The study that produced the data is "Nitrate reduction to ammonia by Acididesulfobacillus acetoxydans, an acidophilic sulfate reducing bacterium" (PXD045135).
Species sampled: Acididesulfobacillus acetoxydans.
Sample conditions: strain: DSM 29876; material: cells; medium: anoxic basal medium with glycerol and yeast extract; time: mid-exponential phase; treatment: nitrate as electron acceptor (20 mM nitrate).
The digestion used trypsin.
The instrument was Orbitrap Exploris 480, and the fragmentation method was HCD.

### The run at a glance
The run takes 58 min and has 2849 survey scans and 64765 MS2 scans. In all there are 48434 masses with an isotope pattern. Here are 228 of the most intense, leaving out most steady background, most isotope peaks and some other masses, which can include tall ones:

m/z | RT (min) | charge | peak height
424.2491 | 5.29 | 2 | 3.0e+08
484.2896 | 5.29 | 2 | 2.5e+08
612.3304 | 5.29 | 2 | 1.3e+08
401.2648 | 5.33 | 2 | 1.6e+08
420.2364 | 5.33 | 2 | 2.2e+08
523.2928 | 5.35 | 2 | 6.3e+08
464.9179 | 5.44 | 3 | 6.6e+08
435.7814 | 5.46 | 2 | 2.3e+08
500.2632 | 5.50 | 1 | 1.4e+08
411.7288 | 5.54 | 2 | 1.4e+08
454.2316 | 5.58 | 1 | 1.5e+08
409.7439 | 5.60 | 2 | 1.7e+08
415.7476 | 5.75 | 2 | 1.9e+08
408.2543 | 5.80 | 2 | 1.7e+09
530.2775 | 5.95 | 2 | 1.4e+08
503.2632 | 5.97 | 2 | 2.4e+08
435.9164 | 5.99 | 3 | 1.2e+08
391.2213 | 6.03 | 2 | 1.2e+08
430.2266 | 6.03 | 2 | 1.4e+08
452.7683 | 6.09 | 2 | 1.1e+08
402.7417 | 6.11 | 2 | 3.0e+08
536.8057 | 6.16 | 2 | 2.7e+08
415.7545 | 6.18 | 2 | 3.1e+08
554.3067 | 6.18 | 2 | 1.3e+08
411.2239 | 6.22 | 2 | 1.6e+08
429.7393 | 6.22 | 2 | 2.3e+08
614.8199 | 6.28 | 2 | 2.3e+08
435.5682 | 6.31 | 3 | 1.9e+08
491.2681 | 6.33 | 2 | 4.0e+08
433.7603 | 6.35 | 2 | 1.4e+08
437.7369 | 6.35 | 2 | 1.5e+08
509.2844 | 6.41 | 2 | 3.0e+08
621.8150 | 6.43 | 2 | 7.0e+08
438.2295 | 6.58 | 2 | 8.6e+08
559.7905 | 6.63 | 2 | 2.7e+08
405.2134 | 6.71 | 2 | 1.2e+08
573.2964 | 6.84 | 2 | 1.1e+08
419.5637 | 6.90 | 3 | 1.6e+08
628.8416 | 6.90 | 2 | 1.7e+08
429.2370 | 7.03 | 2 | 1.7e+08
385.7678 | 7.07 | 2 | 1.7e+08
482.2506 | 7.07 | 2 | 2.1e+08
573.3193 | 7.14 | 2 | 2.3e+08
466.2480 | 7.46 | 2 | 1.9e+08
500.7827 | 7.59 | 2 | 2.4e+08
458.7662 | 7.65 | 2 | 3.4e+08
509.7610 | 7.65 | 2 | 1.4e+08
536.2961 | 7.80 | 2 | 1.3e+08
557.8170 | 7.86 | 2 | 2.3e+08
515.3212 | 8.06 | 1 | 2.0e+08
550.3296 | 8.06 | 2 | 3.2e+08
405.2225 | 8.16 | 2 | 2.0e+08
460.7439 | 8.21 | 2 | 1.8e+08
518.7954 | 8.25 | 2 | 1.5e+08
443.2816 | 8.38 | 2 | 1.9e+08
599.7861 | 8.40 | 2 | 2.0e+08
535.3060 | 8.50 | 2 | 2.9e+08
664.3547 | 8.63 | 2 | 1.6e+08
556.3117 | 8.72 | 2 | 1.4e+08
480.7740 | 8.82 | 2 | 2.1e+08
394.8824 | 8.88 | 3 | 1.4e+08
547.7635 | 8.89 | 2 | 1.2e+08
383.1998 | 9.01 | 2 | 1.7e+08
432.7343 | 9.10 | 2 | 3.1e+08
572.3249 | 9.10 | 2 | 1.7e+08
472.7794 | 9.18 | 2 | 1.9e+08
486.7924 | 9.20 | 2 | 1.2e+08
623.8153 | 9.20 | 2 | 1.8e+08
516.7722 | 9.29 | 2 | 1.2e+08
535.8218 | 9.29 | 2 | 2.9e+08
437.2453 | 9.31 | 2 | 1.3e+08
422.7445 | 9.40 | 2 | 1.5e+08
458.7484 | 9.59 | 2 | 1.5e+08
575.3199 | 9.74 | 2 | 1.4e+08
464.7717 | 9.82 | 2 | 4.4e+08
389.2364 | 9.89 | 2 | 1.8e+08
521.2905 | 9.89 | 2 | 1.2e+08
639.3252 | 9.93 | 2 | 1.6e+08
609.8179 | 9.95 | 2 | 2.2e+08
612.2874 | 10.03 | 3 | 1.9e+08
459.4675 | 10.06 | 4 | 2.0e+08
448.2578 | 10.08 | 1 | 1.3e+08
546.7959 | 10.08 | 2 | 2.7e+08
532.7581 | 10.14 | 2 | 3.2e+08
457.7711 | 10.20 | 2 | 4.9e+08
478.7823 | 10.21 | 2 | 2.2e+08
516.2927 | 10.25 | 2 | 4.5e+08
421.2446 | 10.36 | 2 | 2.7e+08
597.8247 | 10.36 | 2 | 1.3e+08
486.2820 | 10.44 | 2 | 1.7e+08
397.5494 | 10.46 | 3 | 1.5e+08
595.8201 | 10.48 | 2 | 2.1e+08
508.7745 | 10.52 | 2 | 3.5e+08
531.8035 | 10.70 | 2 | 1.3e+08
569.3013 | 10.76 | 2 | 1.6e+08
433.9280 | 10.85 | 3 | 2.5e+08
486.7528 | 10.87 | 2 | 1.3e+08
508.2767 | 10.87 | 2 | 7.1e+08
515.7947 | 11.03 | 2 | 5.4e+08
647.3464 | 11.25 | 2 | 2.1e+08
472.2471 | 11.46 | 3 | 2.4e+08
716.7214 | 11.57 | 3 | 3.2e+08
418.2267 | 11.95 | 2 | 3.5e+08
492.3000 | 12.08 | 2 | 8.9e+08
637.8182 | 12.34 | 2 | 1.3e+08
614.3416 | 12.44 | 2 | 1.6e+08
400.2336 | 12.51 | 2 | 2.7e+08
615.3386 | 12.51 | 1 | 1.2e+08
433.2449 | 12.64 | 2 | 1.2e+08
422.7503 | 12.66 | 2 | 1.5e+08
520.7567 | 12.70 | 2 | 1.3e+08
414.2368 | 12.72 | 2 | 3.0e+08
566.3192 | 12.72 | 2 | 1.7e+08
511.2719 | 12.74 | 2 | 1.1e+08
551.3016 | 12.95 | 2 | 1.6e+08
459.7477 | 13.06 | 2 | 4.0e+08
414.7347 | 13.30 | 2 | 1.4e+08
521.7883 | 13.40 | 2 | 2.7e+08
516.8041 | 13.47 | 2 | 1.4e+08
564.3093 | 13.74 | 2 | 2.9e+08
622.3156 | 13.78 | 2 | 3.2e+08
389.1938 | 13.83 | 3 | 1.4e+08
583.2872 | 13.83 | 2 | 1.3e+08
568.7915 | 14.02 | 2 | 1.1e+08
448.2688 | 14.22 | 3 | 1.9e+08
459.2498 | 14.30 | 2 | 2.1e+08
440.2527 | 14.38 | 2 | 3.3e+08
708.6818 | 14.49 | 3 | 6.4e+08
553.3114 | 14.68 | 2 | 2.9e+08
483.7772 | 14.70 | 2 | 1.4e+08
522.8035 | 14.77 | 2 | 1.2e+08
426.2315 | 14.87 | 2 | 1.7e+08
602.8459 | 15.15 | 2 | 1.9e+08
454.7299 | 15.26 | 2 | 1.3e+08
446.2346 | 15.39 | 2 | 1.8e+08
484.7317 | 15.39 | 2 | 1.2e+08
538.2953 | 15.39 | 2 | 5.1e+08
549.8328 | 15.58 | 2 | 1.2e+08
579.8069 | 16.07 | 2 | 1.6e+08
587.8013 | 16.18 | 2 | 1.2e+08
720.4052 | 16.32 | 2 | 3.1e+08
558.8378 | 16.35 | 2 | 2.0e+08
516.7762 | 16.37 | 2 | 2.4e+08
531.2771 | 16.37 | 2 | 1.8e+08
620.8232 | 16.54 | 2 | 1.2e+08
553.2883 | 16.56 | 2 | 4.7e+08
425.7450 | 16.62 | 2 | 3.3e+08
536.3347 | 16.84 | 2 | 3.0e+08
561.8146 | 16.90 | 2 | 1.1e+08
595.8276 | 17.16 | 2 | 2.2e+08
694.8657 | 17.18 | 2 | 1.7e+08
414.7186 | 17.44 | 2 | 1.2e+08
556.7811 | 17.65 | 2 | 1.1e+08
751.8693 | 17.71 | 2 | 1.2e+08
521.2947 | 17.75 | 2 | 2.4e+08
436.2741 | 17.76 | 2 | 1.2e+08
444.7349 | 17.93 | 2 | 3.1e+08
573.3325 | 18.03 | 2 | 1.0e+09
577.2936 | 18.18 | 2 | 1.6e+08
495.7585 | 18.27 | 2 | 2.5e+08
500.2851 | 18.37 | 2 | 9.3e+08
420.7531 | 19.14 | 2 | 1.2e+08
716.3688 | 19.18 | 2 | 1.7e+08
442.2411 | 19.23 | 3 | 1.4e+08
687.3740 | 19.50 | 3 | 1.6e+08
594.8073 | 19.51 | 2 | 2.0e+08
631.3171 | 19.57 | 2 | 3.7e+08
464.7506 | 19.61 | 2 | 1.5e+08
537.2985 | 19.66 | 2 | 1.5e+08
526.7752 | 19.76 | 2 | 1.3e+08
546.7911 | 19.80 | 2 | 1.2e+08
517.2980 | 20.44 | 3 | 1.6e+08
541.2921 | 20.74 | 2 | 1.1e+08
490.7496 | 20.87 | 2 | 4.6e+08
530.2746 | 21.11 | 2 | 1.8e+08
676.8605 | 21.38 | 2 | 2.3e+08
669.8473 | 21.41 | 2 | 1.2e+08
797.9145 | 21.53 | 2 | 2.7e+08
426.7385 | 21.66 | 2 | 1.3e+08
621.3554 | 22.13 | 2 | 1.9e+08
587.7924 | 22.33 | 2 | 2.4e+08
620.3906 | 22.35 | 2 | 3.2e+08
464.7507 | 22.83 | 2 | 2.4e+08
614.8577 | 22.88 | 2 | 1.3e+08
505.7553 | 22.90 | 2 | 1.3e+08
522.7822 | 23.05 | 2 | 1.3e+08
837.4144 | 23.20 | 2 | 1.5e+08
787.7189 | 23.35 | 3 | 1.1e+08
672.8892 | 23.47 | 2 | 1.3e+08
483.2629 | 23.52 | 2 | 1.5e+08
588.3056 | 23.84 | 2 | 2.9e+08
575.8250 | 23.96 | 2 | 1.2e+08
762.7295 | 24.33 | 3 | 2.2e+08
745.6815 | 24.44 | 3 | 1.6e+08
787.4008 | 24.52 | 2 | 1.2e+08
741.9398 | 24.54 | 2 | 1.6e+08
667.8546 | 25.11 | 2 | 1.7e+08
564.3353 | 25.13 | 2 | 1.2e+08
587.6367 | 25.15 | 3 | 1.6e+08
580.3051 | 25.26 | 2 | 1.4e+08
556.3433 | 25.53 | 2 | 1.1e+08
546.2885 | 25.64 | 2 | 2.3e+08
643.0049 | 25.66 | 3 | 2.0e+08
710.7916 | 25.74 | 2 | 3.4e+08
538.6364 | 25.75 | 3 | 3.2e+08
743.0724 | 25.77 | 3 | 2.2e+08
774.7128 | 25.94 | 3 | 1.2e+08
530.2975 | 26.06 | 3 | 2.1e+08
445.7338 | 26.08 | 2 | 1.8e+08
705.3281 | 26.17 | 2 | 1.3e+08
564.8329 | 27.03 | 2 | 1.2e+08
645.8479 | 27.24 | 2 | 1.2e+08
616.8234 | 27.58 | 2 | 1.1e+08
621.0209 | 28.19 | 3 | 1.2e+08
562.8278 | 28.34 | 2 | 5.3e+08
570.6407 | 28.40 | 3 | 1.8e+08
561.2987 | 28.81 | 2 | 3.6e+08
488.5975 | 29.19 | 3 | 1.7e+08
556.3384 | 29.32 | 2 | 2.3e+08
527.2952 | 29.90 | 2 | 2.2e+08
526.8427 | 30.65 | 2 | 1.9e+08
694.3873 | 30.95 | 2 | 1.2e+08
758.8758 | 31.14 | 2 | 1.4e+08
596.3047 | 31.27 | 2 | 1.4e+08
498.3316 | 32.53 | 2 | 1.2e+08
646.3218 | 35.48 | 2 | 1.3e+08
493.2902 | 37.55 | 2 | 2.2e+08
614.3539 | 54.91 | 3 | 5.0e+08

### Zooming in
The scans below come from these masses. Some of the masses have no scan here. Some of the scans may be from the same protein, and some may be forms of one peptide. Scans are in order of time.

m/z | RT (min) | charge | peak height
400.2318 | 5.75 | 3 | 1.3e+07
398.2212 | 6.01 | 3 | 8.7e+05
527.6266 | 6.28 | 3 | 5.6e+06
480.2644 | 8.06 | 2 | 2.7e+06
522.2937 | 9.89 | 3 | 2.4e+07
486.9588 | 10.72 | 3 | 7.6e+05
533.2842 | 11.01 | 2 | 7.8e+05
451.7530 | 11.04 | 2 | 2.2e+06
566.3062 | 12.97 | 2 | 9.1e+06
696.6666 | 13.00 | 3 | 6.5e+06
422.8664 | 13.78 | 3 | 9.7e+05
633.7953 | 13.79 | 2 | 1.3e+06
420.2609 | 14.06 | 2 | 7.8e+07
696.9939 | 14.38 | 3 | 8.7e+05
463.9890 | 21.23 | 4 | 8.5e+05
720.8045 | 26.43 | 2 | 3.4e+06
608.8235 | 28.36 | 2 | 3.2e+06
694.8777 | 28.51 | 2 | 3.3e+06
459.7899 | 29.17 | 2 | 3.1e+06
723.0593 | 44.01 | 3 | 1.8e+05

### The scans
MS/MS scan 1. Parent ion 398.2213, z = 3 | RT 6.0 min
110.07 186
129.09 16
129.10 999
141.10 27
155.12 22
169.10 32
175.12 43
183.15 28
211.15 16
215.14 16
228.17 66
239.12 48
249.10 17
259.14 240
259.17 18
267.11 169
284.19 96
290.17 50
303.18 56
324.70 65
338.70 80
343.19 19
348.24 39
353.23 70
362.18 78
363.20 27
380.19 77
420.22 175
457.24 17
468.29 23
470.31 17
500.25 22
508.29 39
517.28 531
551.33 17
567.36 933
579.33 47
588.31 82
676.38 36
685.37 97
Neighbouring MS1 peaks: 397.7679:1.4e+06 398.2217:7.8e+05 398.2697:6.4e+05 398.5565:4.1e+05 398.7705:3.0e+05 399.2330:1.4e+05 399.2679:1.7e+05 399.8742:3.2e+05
Match: HELKPAPGSTR
Assignment confidence: high
From: Large ribosomal subunit protein uL15 (rplO, A0A8S0X3J8)
Fragment assignments:
- immonium H, 110.07
- PA-CO internal, 141.10
- PA internal, 169.10
- y1, 175.12
- a2, 239.12
- b2-H2O, 249.10
- y5 2+, 259.14
- b2, 267.11
- b5 2+, 303.18
- b6 2+, 338.70
- y7 2+, 343.19
- b3-H2O, 362.18
- y3, 363.20
- b3, 380.19
- y4, 420.22
- y5-NH3, 500.25
- b4, 508.29
- y5, 517.28
- y6, 588.31
- b6, 676.38
- y7, 685.37

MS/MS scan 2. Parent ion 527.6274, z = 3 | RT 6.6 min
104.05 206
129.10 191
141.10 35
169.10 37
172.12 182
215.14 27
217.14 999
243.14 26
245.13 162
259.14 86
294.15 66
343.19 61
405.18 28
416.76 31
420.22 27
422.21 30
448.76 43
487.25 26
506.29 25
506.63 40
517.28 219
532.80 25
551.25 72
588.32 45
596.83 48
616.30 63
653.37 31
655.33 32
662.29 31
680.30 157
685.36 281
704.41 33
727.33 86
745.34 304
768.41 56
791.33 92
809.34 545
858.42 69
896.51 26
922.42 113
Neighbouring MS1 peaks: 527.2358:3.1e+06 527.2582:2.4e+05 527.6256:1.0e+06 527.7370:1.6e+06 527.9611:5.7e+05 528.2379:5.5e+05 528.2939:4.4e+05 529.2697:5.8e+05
Relative to scan 1, the neutral mass is about 388.22 Da heavier. Shared peaks include scan 1's y4, y5, y5 2+, y6, y7 and y7 2+. Moved by the same mass, divided by the ion's charge: that scan's b2 to 655.33 (b5 here), b3 to 768.41 (b6 here), b4 to 896.51 (b7 here), b6 2+ to 532.80 (b9 2+ here).
Match: M[+15.9949]KLHELKPAPGSTR
Assignment confidence: high
From: Large ribosomal subunit protein uL15 (rplO, A0A8S0X3J8)
Fragment assignments:
- immonium M, 104.05
- y5 2+, 259.14
- y7 2+, 343.19
- y4, 420.22
- b7 2+, 448.76
- parent-CH4SO 3+, 506.29
- parent-CH4SO 3+ iso1, 506.63
- y5, 517.28
- b9 2+, 532.80
- y6, 588.32
- y11 2+, 596.83
- y12 2+, 653.37
- b5, 655.33
- y7, 685.36
- b6-CH4SO, 704.41
- b6, 768.41
- b7, 896.51
Likely co-fragmented peptide: MIEEEQM[+15.9949]K (2+), giving b2 245.13, y2 294.15, y3 422.21, y4 551.25, y5 680.30, y6 809.34, y7 922.42

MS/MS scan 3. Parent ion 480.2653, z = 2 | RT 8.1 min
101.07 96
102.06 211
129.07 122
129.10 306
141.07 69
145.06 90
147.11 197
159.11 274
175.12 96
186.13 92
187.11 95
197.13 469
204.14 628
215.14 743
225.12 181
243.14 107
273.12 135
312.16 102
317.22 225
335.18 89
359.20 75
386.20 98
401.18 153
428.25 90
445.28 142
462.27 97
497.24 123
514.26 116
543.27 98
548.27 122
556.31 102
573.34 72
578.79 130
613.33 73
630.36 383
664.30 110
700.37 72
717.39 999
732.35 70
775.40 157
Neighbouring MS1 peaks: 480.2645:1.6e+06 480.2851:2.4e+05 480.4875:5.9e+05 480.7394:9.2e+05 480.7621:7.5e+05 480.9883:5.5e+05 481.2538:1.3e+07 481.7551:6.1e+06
Match: ELSGQQIGK
Assignment confidence: high
From: Class II Aldolase and Adducin N-terminal domain protein (DEACI_1963, A0A8S0XWV4)
Fragment assignments:
- immonium Q, 101.07
- a1, 102.06
- y1-H2O, 129.10
- SG internal, 145.06
- y1, 147.11
- y2-H2O, 186.13
- y2-NH3, 187.11
- y2, 204.14
- a2, 215.14
- b2-H2O, 225.12
- b2, 243.14
- SGQ internal, 273.12
- b3-H2O, 312.16
- y3, 317.22
- y7 2+, 359.20
- LSGQ internal, 386.20
- SGQQ internal, 401.18
- y4-NH3, 428.25
- y4, 445.28
- b5-H2O, 497.24
- y5-NH3, 556.31
- y5, 573.34
- y6-NH3, 613.33
- y6, 630.36
- y7-NH3, 700.37
- y7, 717.39

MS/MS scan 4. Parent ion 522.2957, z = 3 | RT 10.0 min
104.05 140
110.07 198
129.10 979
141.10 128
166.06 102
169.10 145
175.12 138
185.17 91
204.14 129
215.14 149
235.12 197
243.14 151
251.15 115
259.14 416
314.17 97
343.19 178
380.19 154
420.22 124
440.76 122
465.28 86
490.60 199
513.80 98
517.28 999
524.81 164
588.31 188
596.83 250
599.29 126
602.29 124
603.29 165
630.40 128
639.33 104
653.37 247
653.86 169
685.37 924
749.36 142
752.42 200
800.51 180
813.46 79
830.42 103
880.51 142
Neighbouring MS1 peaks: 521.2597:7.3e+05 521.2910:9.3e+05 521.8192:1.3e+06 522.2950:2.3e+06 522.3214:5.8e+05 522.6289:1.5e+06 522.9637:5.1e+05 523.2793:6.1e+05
Against scan 2, the neutral mass is about 16.00 Da lighter. Recurring here: scan 2's y4, y5, y5 2+, y6, y7, y7 2+, y11 2+ and y12 2+. Shifted by that mass, divided by the ion's charge: scan 2's b5 to 639.33, b6 to 752.42, b7 to 880.51, b7 2+ to 440.76, b9 2+ to 524.81.
Match: MKLHELKPAPGSTR
Assignment confidence: high
From: Large ribosomal subunit protein uL15 (rplO, A0A8S0X3J8)
Fragment assignments:
- immonium M, 104.05
- immonium H, 110.07
- PA-CO internal, 141.10
- PA internal, 169.10
- y1, 175.12
- EL-CO internal, 215.14
- EL internal, 243.14
- LH internal, 251.15
- y5 2+, 259.14
- y7 2+, 343.19
- LHE internal, 380.19
- y4, 420.22
- b7 2+, 440.76
- y5, 517.28
- b9 2+, 524.81
- y6, 588.31
- y11 2+, 596.83
- b5, 639.33
- y12 2+, 653.37
- y7, 685.37
- b6, 752.42
- y8, 813.46
- b7, 880.51

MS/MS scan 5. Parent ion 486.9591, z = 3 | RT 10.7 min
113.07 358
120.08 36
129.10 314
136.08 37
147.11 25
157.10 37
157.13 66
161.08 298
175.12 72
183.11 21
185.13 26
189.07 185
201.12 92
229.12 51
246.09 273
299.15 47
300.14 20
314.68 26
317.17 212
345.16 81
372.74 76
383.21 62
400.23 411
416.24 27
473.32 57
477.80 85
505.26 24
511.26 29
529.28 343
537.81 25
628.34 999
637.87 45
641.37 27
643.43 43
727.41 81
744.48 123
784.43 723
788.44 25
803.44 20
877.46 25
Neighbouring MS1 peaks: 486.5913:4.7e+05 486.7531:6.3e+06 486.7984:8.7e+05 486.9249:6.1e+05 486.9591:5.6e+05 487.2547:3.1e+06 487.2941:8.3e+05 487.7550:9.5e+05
Match: ALTVKVDKVSEAAK
Assignment confidence: fairly high
From: Large ribosomal subunit protein uL15 (rplO, A0A8S0X3J8)
Fragment assignments:
- y1-H2O, 129.10
- y1, 147.11
- a2, 157.13
- b2, 185.13
- y2-NH3, 201.12
- b9 2+, 477.80
- y5, 505.26
- y10 2+, 537.81
- y12 2+, 637.87
Likely co-fragmented peptide: GMGVVEPQR (2+), giving y1 175.12, b2 189.07, b3 246.09, b4 345.16, y3 400.23, y4 529.28, y5 628.34, y6 727.41, y7 784.43

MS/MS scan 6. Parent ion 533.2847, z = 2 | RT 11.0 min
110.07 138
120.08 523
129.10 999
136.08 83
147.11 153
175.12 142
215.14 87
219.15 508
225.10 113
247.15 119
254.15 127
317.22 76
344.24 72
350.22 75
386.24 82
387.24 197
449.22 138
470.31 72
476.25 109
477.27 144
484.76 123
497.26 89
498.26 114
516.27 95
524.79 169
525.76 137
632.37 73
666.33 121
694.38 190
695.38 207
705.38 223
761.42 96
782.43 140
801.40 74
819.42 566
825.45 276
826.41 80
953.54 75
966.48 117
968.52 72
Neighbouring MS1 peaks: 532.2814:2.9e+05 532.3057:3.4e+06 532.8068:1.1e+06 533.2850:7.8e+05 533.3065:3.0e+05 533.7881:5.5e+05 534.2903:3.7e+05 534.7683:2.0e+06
Match: VFNSATEAVK
Assignment confidence: high
From: Ribonucleoside-diphosphate reductase (DEACI_0682, A0A8S0VVS0)
Fragment assignments:
- immonium F, 120.08
- y1-H2O, 129.10
- y1, 147.11
- a2, 219.15
- b2, 247.15
- y3, 317.22
- y7, 705.38
- y8-H2O, 801.40
- y8, 819.42
- y9, 966.48

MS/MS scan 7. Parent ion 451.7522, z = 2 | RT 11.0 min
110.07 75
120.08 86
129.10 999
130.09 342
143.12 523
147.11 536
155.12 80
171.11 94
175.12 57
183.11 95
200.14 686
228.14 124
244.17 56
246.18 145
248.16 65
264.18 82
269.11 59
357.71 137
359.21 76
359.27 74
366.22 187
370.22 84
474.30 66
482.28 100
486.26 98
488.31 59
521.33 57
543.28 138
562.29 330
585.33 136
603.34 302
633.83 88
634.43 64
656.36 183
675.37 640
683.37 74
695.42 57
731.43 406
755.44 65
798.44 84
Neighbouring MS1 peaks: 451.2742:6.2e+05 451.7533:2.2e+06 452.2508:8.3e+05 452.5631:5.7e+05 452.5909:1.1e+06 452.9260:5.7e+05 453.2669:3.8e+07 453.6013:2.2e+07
Match: NILGQETK
Assignment confidence: high
From: Ribonucleoside-diphosphate reductase (DEACI_0682, A0A8S0VVS0)
Fragment assignments:
- y1-H2O, 129.10
- y1-NH3, 130.09
- y1, 147.11
- a2, 200.14
- b2, 228.14
- y2, 248.16
- y5, 562.29
- y6, 675.37

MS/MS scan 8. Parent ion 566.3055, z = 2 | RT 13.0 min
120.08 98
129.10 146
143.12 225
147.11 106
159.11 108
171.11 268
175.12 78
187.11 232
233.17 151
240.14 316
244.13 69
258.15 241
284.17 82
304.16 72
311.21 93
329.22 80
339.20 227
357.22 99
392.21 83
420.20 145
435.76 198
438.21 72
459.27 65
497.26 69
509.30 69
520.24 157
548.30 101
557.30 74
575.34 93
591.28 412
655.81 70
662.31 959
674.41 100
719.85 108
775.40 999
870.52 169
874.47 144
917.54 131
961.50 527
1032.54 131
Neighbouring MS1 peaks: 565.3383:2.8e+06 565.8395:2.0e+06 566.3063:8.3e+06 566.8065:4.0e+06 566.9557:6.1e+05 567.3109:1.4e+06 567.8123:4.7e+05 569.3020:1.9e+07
Match: VASVIAASEER
Assignment confidence: high
From: Ribonucleoside-diphosphate reductase (DEACI_0682, A0A8S0VVS0)
Fragment assignments:
- a2, 143.12
- SV-CO internal, 159.11
- b2, 171.11
- y1, 175.12
- SV internal, 187.11
- b3-H2O, 240.14
- b3, 258.15
- y2, 304.16
- a4, 329.22
- b4-H2O, 339.20
- b4, 357.22
- y4, 520.24
- parent-H2O 2+, 557.30
- y5, 591.28
- y6, 662.31
- y7, 775.40
- y8, 874.47
- y9, 961.50
- y10, 1032.54

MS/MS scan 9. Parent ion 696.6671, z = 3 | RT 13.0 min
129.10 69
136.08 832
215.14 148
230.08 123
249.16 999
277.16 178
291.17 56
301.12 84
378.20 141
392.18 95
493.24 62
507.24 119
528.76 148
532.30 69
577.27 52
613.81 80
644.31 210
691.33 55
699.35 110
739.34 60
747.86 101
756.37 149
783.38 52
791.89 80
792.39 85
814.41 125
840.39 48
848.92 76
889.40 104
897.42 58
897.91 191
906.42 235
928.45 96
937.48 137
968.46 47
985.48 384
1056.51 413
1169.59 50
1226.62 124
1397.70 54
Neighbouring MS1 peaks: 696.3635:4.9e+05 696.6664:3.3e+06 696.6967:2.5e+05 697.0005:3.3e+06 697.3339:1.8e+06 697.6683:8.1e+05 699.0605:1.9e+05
Match: YIDNANGNGLAGNGLHESGSK
Assignment confidence: high
From: Ribonucleoside-diphosphate reductase (DEACI_0682, A0A8S0VVS0)
Fragment assignments:
- y1-H2O, 129.10
- immonium Y, 136.08
- DN internal, 230.08
- a2, 249.16
- b2, 277.16
- y3, 291.17
- DNA internal, 301.12
- y4, 378.20
- b3, 392.18
- y10 2+, 493.24
- y5, 507.24
- y11 2+, 528.76
- b5, 577.27
- y13 2+, 613.81
- y6, 644.31
- y15 2+, 699.35
- y16-NH3 2+, 747.86
- y16 2+, 756.37
- y17-NH3 2+, 783.38
- y17 2+, 791.89
- y17 2+ iso1, 792.39
- y8, 814.41
- y18-NH3 2+, 840.39
- y18 2+, 848.92
- y19-H2O 2+, 897.42
- y19-NH3 2+, 897.91
- y19 2+, 906.42
- y9, 928.45
- y10, 985.48
- y11, 1056.51
- y12, 1169.59
- y13, 1226.62
- y15, 1397.70

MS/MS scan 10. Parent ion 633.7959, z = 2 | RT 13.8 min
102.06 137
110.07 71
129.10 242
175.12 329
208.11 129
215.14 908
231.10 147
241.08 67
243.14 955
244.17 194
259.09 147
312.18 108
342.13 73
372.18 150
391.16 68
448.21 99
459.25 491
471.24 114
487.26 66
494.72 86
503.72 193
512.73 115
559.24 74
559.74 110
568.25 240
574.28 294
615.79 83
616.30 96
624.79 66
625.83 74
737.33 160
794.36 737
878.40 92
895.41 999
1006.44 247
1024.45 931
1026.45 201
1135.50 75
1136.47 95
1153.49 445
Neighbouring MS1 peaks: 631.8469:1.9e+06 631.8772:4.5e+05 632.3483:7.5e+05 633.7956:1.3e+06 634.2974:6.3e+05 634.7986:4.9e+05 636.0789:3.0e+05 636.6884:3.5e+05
Match: IEETGYDFHR
Assignment confidence: high
From: Ribonucleoside-diphosphate reductase (DEACI_0682, A0A8S0VVS0)
Fragment assignments:
- immonium E, 102.06
- immonium H, 110.07
- y1, 175.12
- a2, 215.14
- ET internal, 231.10
- EE-H2O internal, 241.08
- b2, 243.14
- EE internal, 259.09
- y2, 312.18
- b3, 372.18
- y7 2+, 448.21
- y3, 459.25
- y8-H2O 2+, 503.72
- y8 2+, 512.73
- y9-H2O 2+, 568.25
- y4, 574.28
- parent-H2O 2+, 624.79
- y5, 737.33
- y6, 794.36
- y7, 895.41
- y8-H2O, 1006.44
- y8, 1024.45
- y9-NH3, 1136.47
- y9, 1153.49

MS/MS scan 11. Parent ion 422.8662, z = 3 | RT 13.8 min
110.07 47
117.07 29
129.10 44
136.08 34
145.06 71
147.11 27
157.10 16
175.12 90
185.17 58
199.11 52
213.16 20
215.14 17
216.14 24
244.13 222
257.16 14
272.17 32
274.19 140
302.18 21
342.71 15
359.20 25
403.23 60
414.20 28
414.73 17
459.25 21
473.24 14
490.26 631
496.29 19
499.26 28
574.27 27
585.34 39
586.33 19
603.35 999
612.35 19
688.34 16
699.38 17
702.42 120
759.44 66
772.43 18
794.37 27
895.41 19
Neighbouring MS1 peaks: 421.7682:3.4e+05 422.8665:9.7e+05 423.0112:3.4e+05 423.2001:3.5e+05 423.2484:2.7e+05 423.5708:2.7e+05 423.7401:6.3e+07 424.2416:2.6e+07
The same neutral mass as scan 10, in a different charge state and at about the same time. Recurring here: scan 10's y1, y3, y4, y6 and y7.
Match: IEETGYDFHR
Assignment confidence: fairly high
From: Ribonucleoside-diphosphate reductase (DEACI_0682, A0A8S0VVS0)
Fragment assignments:
- immonium H, 110.07
- immonium Y, 136.08
- y1, 175.12
- a2, 215.14
- y3, 459.25
- y4, 574.27
- y6, 794.37
- y7, 895.41
Likely co-fragmented peptide: SGVLSEVR (2+), giving b2 145.06, b3 244.13, y2 274.19, y3 403.23, y4 490.26, y5 603.35, y6 702.42, y7 759.44

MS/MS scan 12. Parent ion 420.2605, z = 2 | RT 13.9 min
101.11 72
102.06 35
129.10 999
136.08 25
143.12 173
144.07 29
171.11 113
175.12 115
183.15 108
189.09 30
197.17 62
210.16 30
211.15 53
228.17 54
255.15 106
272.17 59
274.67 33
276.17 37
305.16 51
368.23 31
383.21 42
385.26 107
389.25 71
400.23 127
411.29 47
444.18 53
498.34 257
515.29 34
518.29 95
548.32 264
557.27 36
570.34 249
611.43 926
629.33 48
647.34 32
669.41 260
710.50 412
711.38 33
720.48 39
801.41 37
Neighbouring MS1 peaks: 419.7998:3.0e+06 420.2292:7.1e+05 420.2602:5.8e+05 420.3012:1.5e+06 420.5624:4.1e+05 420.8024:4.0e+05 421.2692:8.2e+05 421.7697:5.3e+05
Match: AVVGLPQR
Assignment confidence: fairly high
Close rivals: AVVGLQPR (very low)
Two adjacent residues could be the other way round.
From: Ribonucleoside-diphosphate reductase (DEACI_0682, A0A8S0VVS0)
Fragment assignments (first sequence):
- a2, 143.12
- b2, 171.11
- y1, 175.12
- y3-NH3, 383.21
- y3, 400.23
- y5, 570.34
- y6, 669.41
Likely co-fragmented peptide: KVLILPR (2+), giving b2 228.17, y2 272.17, y3 385.26, y4 498.34, y5 611.43, y6 710.50

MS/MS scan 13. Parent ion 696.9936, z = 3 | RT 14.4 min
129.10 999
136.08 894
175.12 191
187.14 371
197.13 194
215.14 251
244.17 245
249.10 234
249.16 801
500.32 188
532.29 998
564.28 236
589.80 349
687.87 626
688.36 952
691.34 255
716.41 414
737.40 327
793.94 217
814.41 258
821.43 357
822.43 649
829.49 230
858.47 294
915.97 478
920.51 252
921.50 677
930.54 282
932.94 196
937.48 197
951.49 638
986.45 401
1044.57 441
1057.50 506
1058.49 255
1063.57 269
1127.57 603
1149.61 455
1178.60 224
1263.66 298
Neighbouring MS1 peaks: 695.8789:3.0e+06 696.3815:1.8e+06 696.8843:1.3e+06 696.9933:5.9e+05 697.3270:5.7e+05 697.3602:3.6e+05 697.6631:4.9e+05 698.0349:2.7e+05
Against scan 9, this peptide measures about 0.98 Da heavier. Shared peaks include that scan's y8. Shifted by that mass: that scan's y10 to 986.45, y11 to 1057.50.
Match: YIDNANGNGLAGN[+0.9840]GLHESGSK
Assignment confidence: low
From: Ribonucleoside-diphosphate reductase (DEACI_0682, A0A8S0VVS0), if the peptide is right
Fragment assignments:
- y1-H2O, 129.10
- immonium Y, 136.08
- a2, 249.16
- y8, 814.41
- y10, 986.45
- y11, 1057.50

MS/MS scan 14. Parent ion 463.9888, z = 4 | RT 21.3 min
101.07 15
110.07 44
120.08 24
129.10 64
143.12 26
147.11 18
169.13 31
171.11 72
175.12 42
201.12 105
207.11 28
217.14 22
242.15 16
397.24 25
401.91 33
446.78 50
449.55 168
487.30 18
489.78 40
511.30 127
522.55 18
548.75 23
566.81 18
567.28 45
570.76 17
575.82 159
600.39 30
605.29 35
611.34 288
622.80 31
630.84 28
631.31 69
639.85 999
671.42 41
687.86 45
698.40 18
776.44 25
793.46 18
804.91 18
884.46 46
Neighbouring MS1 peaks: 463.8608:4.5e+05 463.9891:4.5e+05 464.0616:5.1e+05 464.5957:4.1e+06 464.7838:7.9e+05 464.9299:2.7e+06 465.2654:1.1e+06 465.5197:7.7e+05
Match: IMSFIQEEARKESER
Assignment confidence: fairly high
From: Ribonucleoside-diphosphate reductase (DEACI_0682, A0A8S0VVS0)
Fragment assignments:
- immonium Q, 101.07
- immonium F, 120.08
- y1, 175.12
- a2, 217.14
- y9 2+, 567.28
- y10-NH3 2+, 622.80
- y10 2+, 631.31
- y11 2+, 687.86
- y13 2+, 804.91

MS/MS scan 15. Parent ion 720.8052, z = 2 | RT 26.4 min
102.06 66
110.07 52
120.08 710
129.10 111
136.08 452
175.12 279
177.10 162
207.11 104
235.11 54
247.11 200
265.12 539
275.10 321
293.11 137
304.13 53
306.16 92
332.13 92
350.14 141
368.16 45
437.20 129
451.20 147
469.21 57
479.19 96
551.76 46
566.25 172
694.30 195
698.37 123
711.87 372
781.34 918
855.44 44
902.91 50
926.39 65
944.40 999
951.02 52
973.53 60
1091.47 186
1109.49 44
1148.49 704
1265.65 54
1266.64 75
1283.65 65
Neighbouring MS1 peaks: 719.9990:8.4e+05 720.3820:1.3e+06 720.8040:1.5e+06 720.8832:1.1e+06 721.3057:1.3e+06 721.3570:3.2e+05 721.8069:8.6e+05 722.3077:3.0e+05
Match: EYGFYSQEMMR
Assignment confidence: high
From: Ribonucleoside-diphosphate reductase (DEACI_0682, A0A8S0VVS0)
Fragment assignments:
- a1, 102.06
- immonium F, 120.08
- immonium Y, 136.08
- y1, 175.12
- a2, 265.12
- b2-H2O, 275.10
- b2, 293.11
- y2, 306.16
- b3-H2O, 332.13
- b3, 350.14
- YGF internal, 368.16
- y3, 437.20
- b4-H2O, 479.19
- y4, 566.25
- y5, 694.30
- y6, 781.34
- y7-H2O, 926.39
- y7, 944.40
- y8, 1091.47
- y9, 1148.49

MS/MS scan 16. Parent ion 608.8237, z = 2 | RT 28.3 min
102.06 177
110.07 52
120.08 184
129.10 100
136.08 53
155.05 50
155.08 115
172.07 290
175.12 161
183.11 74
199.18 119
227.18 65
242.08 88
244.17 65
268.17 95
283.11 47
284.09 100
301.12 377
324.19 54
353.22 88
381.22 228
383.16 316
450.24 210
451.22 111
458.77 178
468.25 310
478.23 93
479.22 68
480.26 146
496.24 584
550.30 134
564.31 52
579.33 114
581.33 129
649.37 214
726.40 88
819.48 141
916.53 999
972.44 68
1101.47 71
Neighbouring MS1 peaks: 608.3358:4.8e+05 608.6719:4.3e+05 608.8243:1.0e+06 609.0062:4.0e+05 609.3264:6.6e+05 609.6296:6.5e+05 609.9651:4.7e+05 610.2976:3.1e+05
Match: NGEPGIVFLDR
Assignment confidence: high
From: Ribonucleoside-diphosphate reductase (DEACI_0682, A0A8S0VVS0)
Fragment assignments:
- immonium E, 102.06
- immonium F, 120.08
- b2-NH3, 155.05
- PG internal, 155.08
- b2, 172.07
- y1, 175.12
- PGI internal, 268.17
- b3-H2O, 283.11
- b3-NH3, 284.09
- b3, 301.12
- y8 2+, 458.77
- y4, 550.30
- y5, 649.37
- y7, 819.48
- y8, 916.53

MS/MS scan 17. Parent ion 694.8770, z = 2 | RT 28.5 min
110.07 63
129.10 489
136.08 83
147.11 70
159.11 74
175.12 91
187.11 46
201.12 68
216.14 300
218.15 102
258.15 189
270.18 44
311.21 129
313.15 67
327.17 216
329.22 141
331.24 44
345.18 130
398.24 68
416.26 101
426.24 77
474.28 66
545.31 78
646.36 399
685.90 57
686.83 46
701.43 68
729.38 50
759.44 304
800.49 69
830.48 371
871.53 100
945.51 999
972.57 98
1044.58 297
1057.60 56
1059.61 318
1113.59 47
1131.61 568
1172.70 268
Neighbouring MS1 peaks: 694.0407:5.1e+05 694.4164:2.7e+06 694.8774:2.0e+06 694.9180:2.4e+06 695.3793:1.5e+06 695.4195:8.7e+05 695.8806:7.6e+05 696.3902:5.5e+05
Match: SGISVDAITEQIR
Assignment confidence: high
From: Ribonucleoside-diphosphate reductase (DEACI_0682, A0A8S0VVS0)
Fragment assignments:
- SV-CO internal, 159.11
- y1, 175.12
- SV internal, 187.11
- IS internal, 201.12
- b3, 258.15
- b4-H2O, 327.17
- b4, 345.18
- y3, 416.26
- b5-H2O, 426.24
- y4, 545.31
- y5, 646.36
- y6, 759.44
- y7, 830.48
- y8, 945.51
- y9, 1044.58
- y10-H2O, 1113.59
- y10, 1131.61
Likely co-fragmented peptide: SKLSTAVQELIAK (2+), giving y1 147.11, b2 216.14, y2 218.15, b3 329.22, y3 331.24, y7 800.49, y8 871.53, y9 972.57, b10 1057.60, y10 1059.61, y11 1172.70

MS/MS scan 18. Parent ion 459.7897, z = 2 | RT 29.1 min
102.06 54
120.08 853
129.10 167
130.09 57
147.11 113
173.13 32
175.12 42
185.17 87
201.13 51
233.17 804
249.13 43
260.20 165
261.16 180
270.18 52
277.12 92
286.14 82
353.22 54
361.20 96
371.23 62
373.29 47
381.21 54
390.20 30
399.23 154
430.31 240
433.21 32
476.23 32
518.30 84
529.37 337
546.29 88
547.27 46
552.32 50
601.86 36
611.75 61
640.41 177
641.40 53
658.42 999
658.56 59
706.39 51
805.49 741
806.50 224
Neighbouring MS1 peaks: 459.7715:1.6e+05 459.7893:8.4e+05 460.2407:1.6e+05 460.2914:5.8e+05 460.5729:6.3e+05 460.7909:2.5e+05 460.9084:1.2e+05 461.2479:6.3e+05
Match: LFEVGLIK
Assignment confidence: high
From: Large ribosomal subunit protein uL15 (rplO, A0A8S0X3J8)
Fragment assignments:
- immonium E, 102.06
- immonium F, 120.08
- y1-H2O, 129.10
- y1-NH3, 130.09
- y1, 147.11
- a2, 233.17
- FE-CO internal, 249.13
- y2, 260.20
- b2, 261.16
- VGL internal, 270.18
- FE internal, 277.12
- EVG internal, 286.14
- y3, 373.29
- b3, 390.20
- EVGL internal, 399.23
- y4, 430.31
- FEVG internal, 433.21
- a5, 518.30
- y5, 529.37
- b5, 546.29
- y6-H2O, 640.41
- y6, 658.42
- y7, 805.49

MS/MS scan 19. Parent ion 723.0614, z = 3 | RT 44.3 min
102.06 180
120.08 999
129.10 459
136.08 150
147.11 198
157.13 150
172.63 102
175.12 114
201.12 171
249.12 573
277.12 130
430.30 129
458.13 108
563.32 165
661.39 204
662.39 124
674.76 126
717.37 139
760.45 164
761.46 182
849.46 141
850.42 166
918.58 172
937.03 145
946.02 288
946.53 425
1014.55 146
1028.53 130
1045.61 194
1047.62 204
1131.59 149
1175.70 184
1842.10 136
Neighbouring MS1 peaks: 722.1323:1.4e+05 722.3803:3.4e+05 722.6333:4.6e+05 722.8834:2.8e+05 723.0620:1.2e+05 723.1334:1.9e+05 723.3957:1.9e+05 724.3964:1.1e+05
Match: FESGEEVTIEKLFEVGLIK
Assignment confidence: fairly high
From: Large ribosomal subunit protein uL15 (rplO, A0A8S0X3J8)
Fragment assignments:
- immonium E, 102.06
- immonium F, 120.08
- y1-H2O, 129.10
- y1, 147.11
- VT internal, 201.12
- a2, 249.12
- b2, 277.12
- y4, 430.30
- parent-NH3 3+, 717.37
- y8, 918.58
- y17-H2O 2+, 937.03
- y17 2+, 946.02
- y17 2+ iso1, 946.53
- y10, 1175.70

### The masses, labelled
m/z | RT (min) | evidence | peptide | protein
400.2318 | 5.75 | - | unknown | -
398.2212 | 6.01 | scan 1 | HELKPAPGSTR | rplO
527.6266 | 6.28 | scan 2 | M[+15.9949]KLHELKPAPGSTR | rplO
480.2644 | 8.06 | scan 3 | ELSGQQIGK | Class II Aldolase and Adducin N-terminal domain protein (A0A8S0XWV4)
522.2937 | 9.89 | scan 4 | MKLHELKPAPGSTR | rplO
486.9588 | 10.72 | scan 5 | ALTVKVDKVSEAAK | rplO
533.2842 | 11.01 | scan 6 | VFNSATEAVK | Ribonucleoside-diphosphate reductase (A0A8S0VVS0)
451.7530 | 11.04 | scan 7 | NILGQETK | Ribonucleoside-diphosphate reductase (A0A8S0VVS0)
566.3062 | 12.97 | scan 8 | VASVIAASEER | Ribonucleoside-diphosphate reductase (A0A8S0VVS0)
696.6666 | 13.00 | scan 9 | YIDNANGNGLAGNGLHESGSK | Ribonucleoside-diphosphate reductase (A0A8S0VVS0)
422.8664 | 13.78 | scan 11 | IEETGYDFHR | Ribonucleoside-diphosphate reductase (A0A8S0VVS0)
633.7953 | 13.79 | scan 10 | IEETGYDFHR | Ribonucleoside-diphosphate reductase (A0A8S0VVS0)
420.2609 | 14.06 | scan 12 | AVVGLPQR | Ribonucleoside-diphosphate reductase (A0A8S0VVS0)
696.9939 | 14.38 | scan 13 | YIDNANGNGLAGN[+0.9840]GLHESGSK (uncertain) | Ribonucleoside-diphosphate reductase (A0A8S0VVS0), if the peptide is right
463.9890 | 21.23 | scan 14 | IMSFIQEEARKESER | Ribonucleoside-diphosphate reductase (A0A8S0VVS0)
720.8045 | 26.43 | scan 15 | EYGFYSQEMMR | Ribonucleoside-diphosphate reductase (A0A8S0VVS0)
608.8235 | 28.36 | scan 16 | NGEPGIVFLDR | Ribonucleoside-diphosphate reductase (A0A8S0VVS0)
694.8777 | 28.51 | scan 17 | SGISVDAITEQIR | Ribonucleoside-diphosphate reductase (A0A8S0VVS0)
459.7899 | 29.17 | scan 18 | LFEVGLIK | rplO
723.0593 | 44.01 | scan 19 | FESGEEVTIEKLFEVGLIK | rplO

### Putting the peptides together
- Scans 1, 2, 4, 5, 18 and 19: 5 peptides of Large ribosomal subunit protein uL15 (rplO, A0A8S0X3J8). These scans cover residues 1-14, 86-104 and 121-134 of its 147 residues.
- Scans 6, 7, 8, 9, 10, 11, 12, 14, 15, 16 and 17: 10 peptides of Ribonucleoside-diphosphate reductase (DEACI_0682, A0A8S0VVS0). These scans cover residues 47-57, 160-169, 255-265, 302-309, 435-442, 485-494, 751-765, 842-852, 1056-1068 and 1097-1117 of its 1198 residues. Scan 13 may belong here too.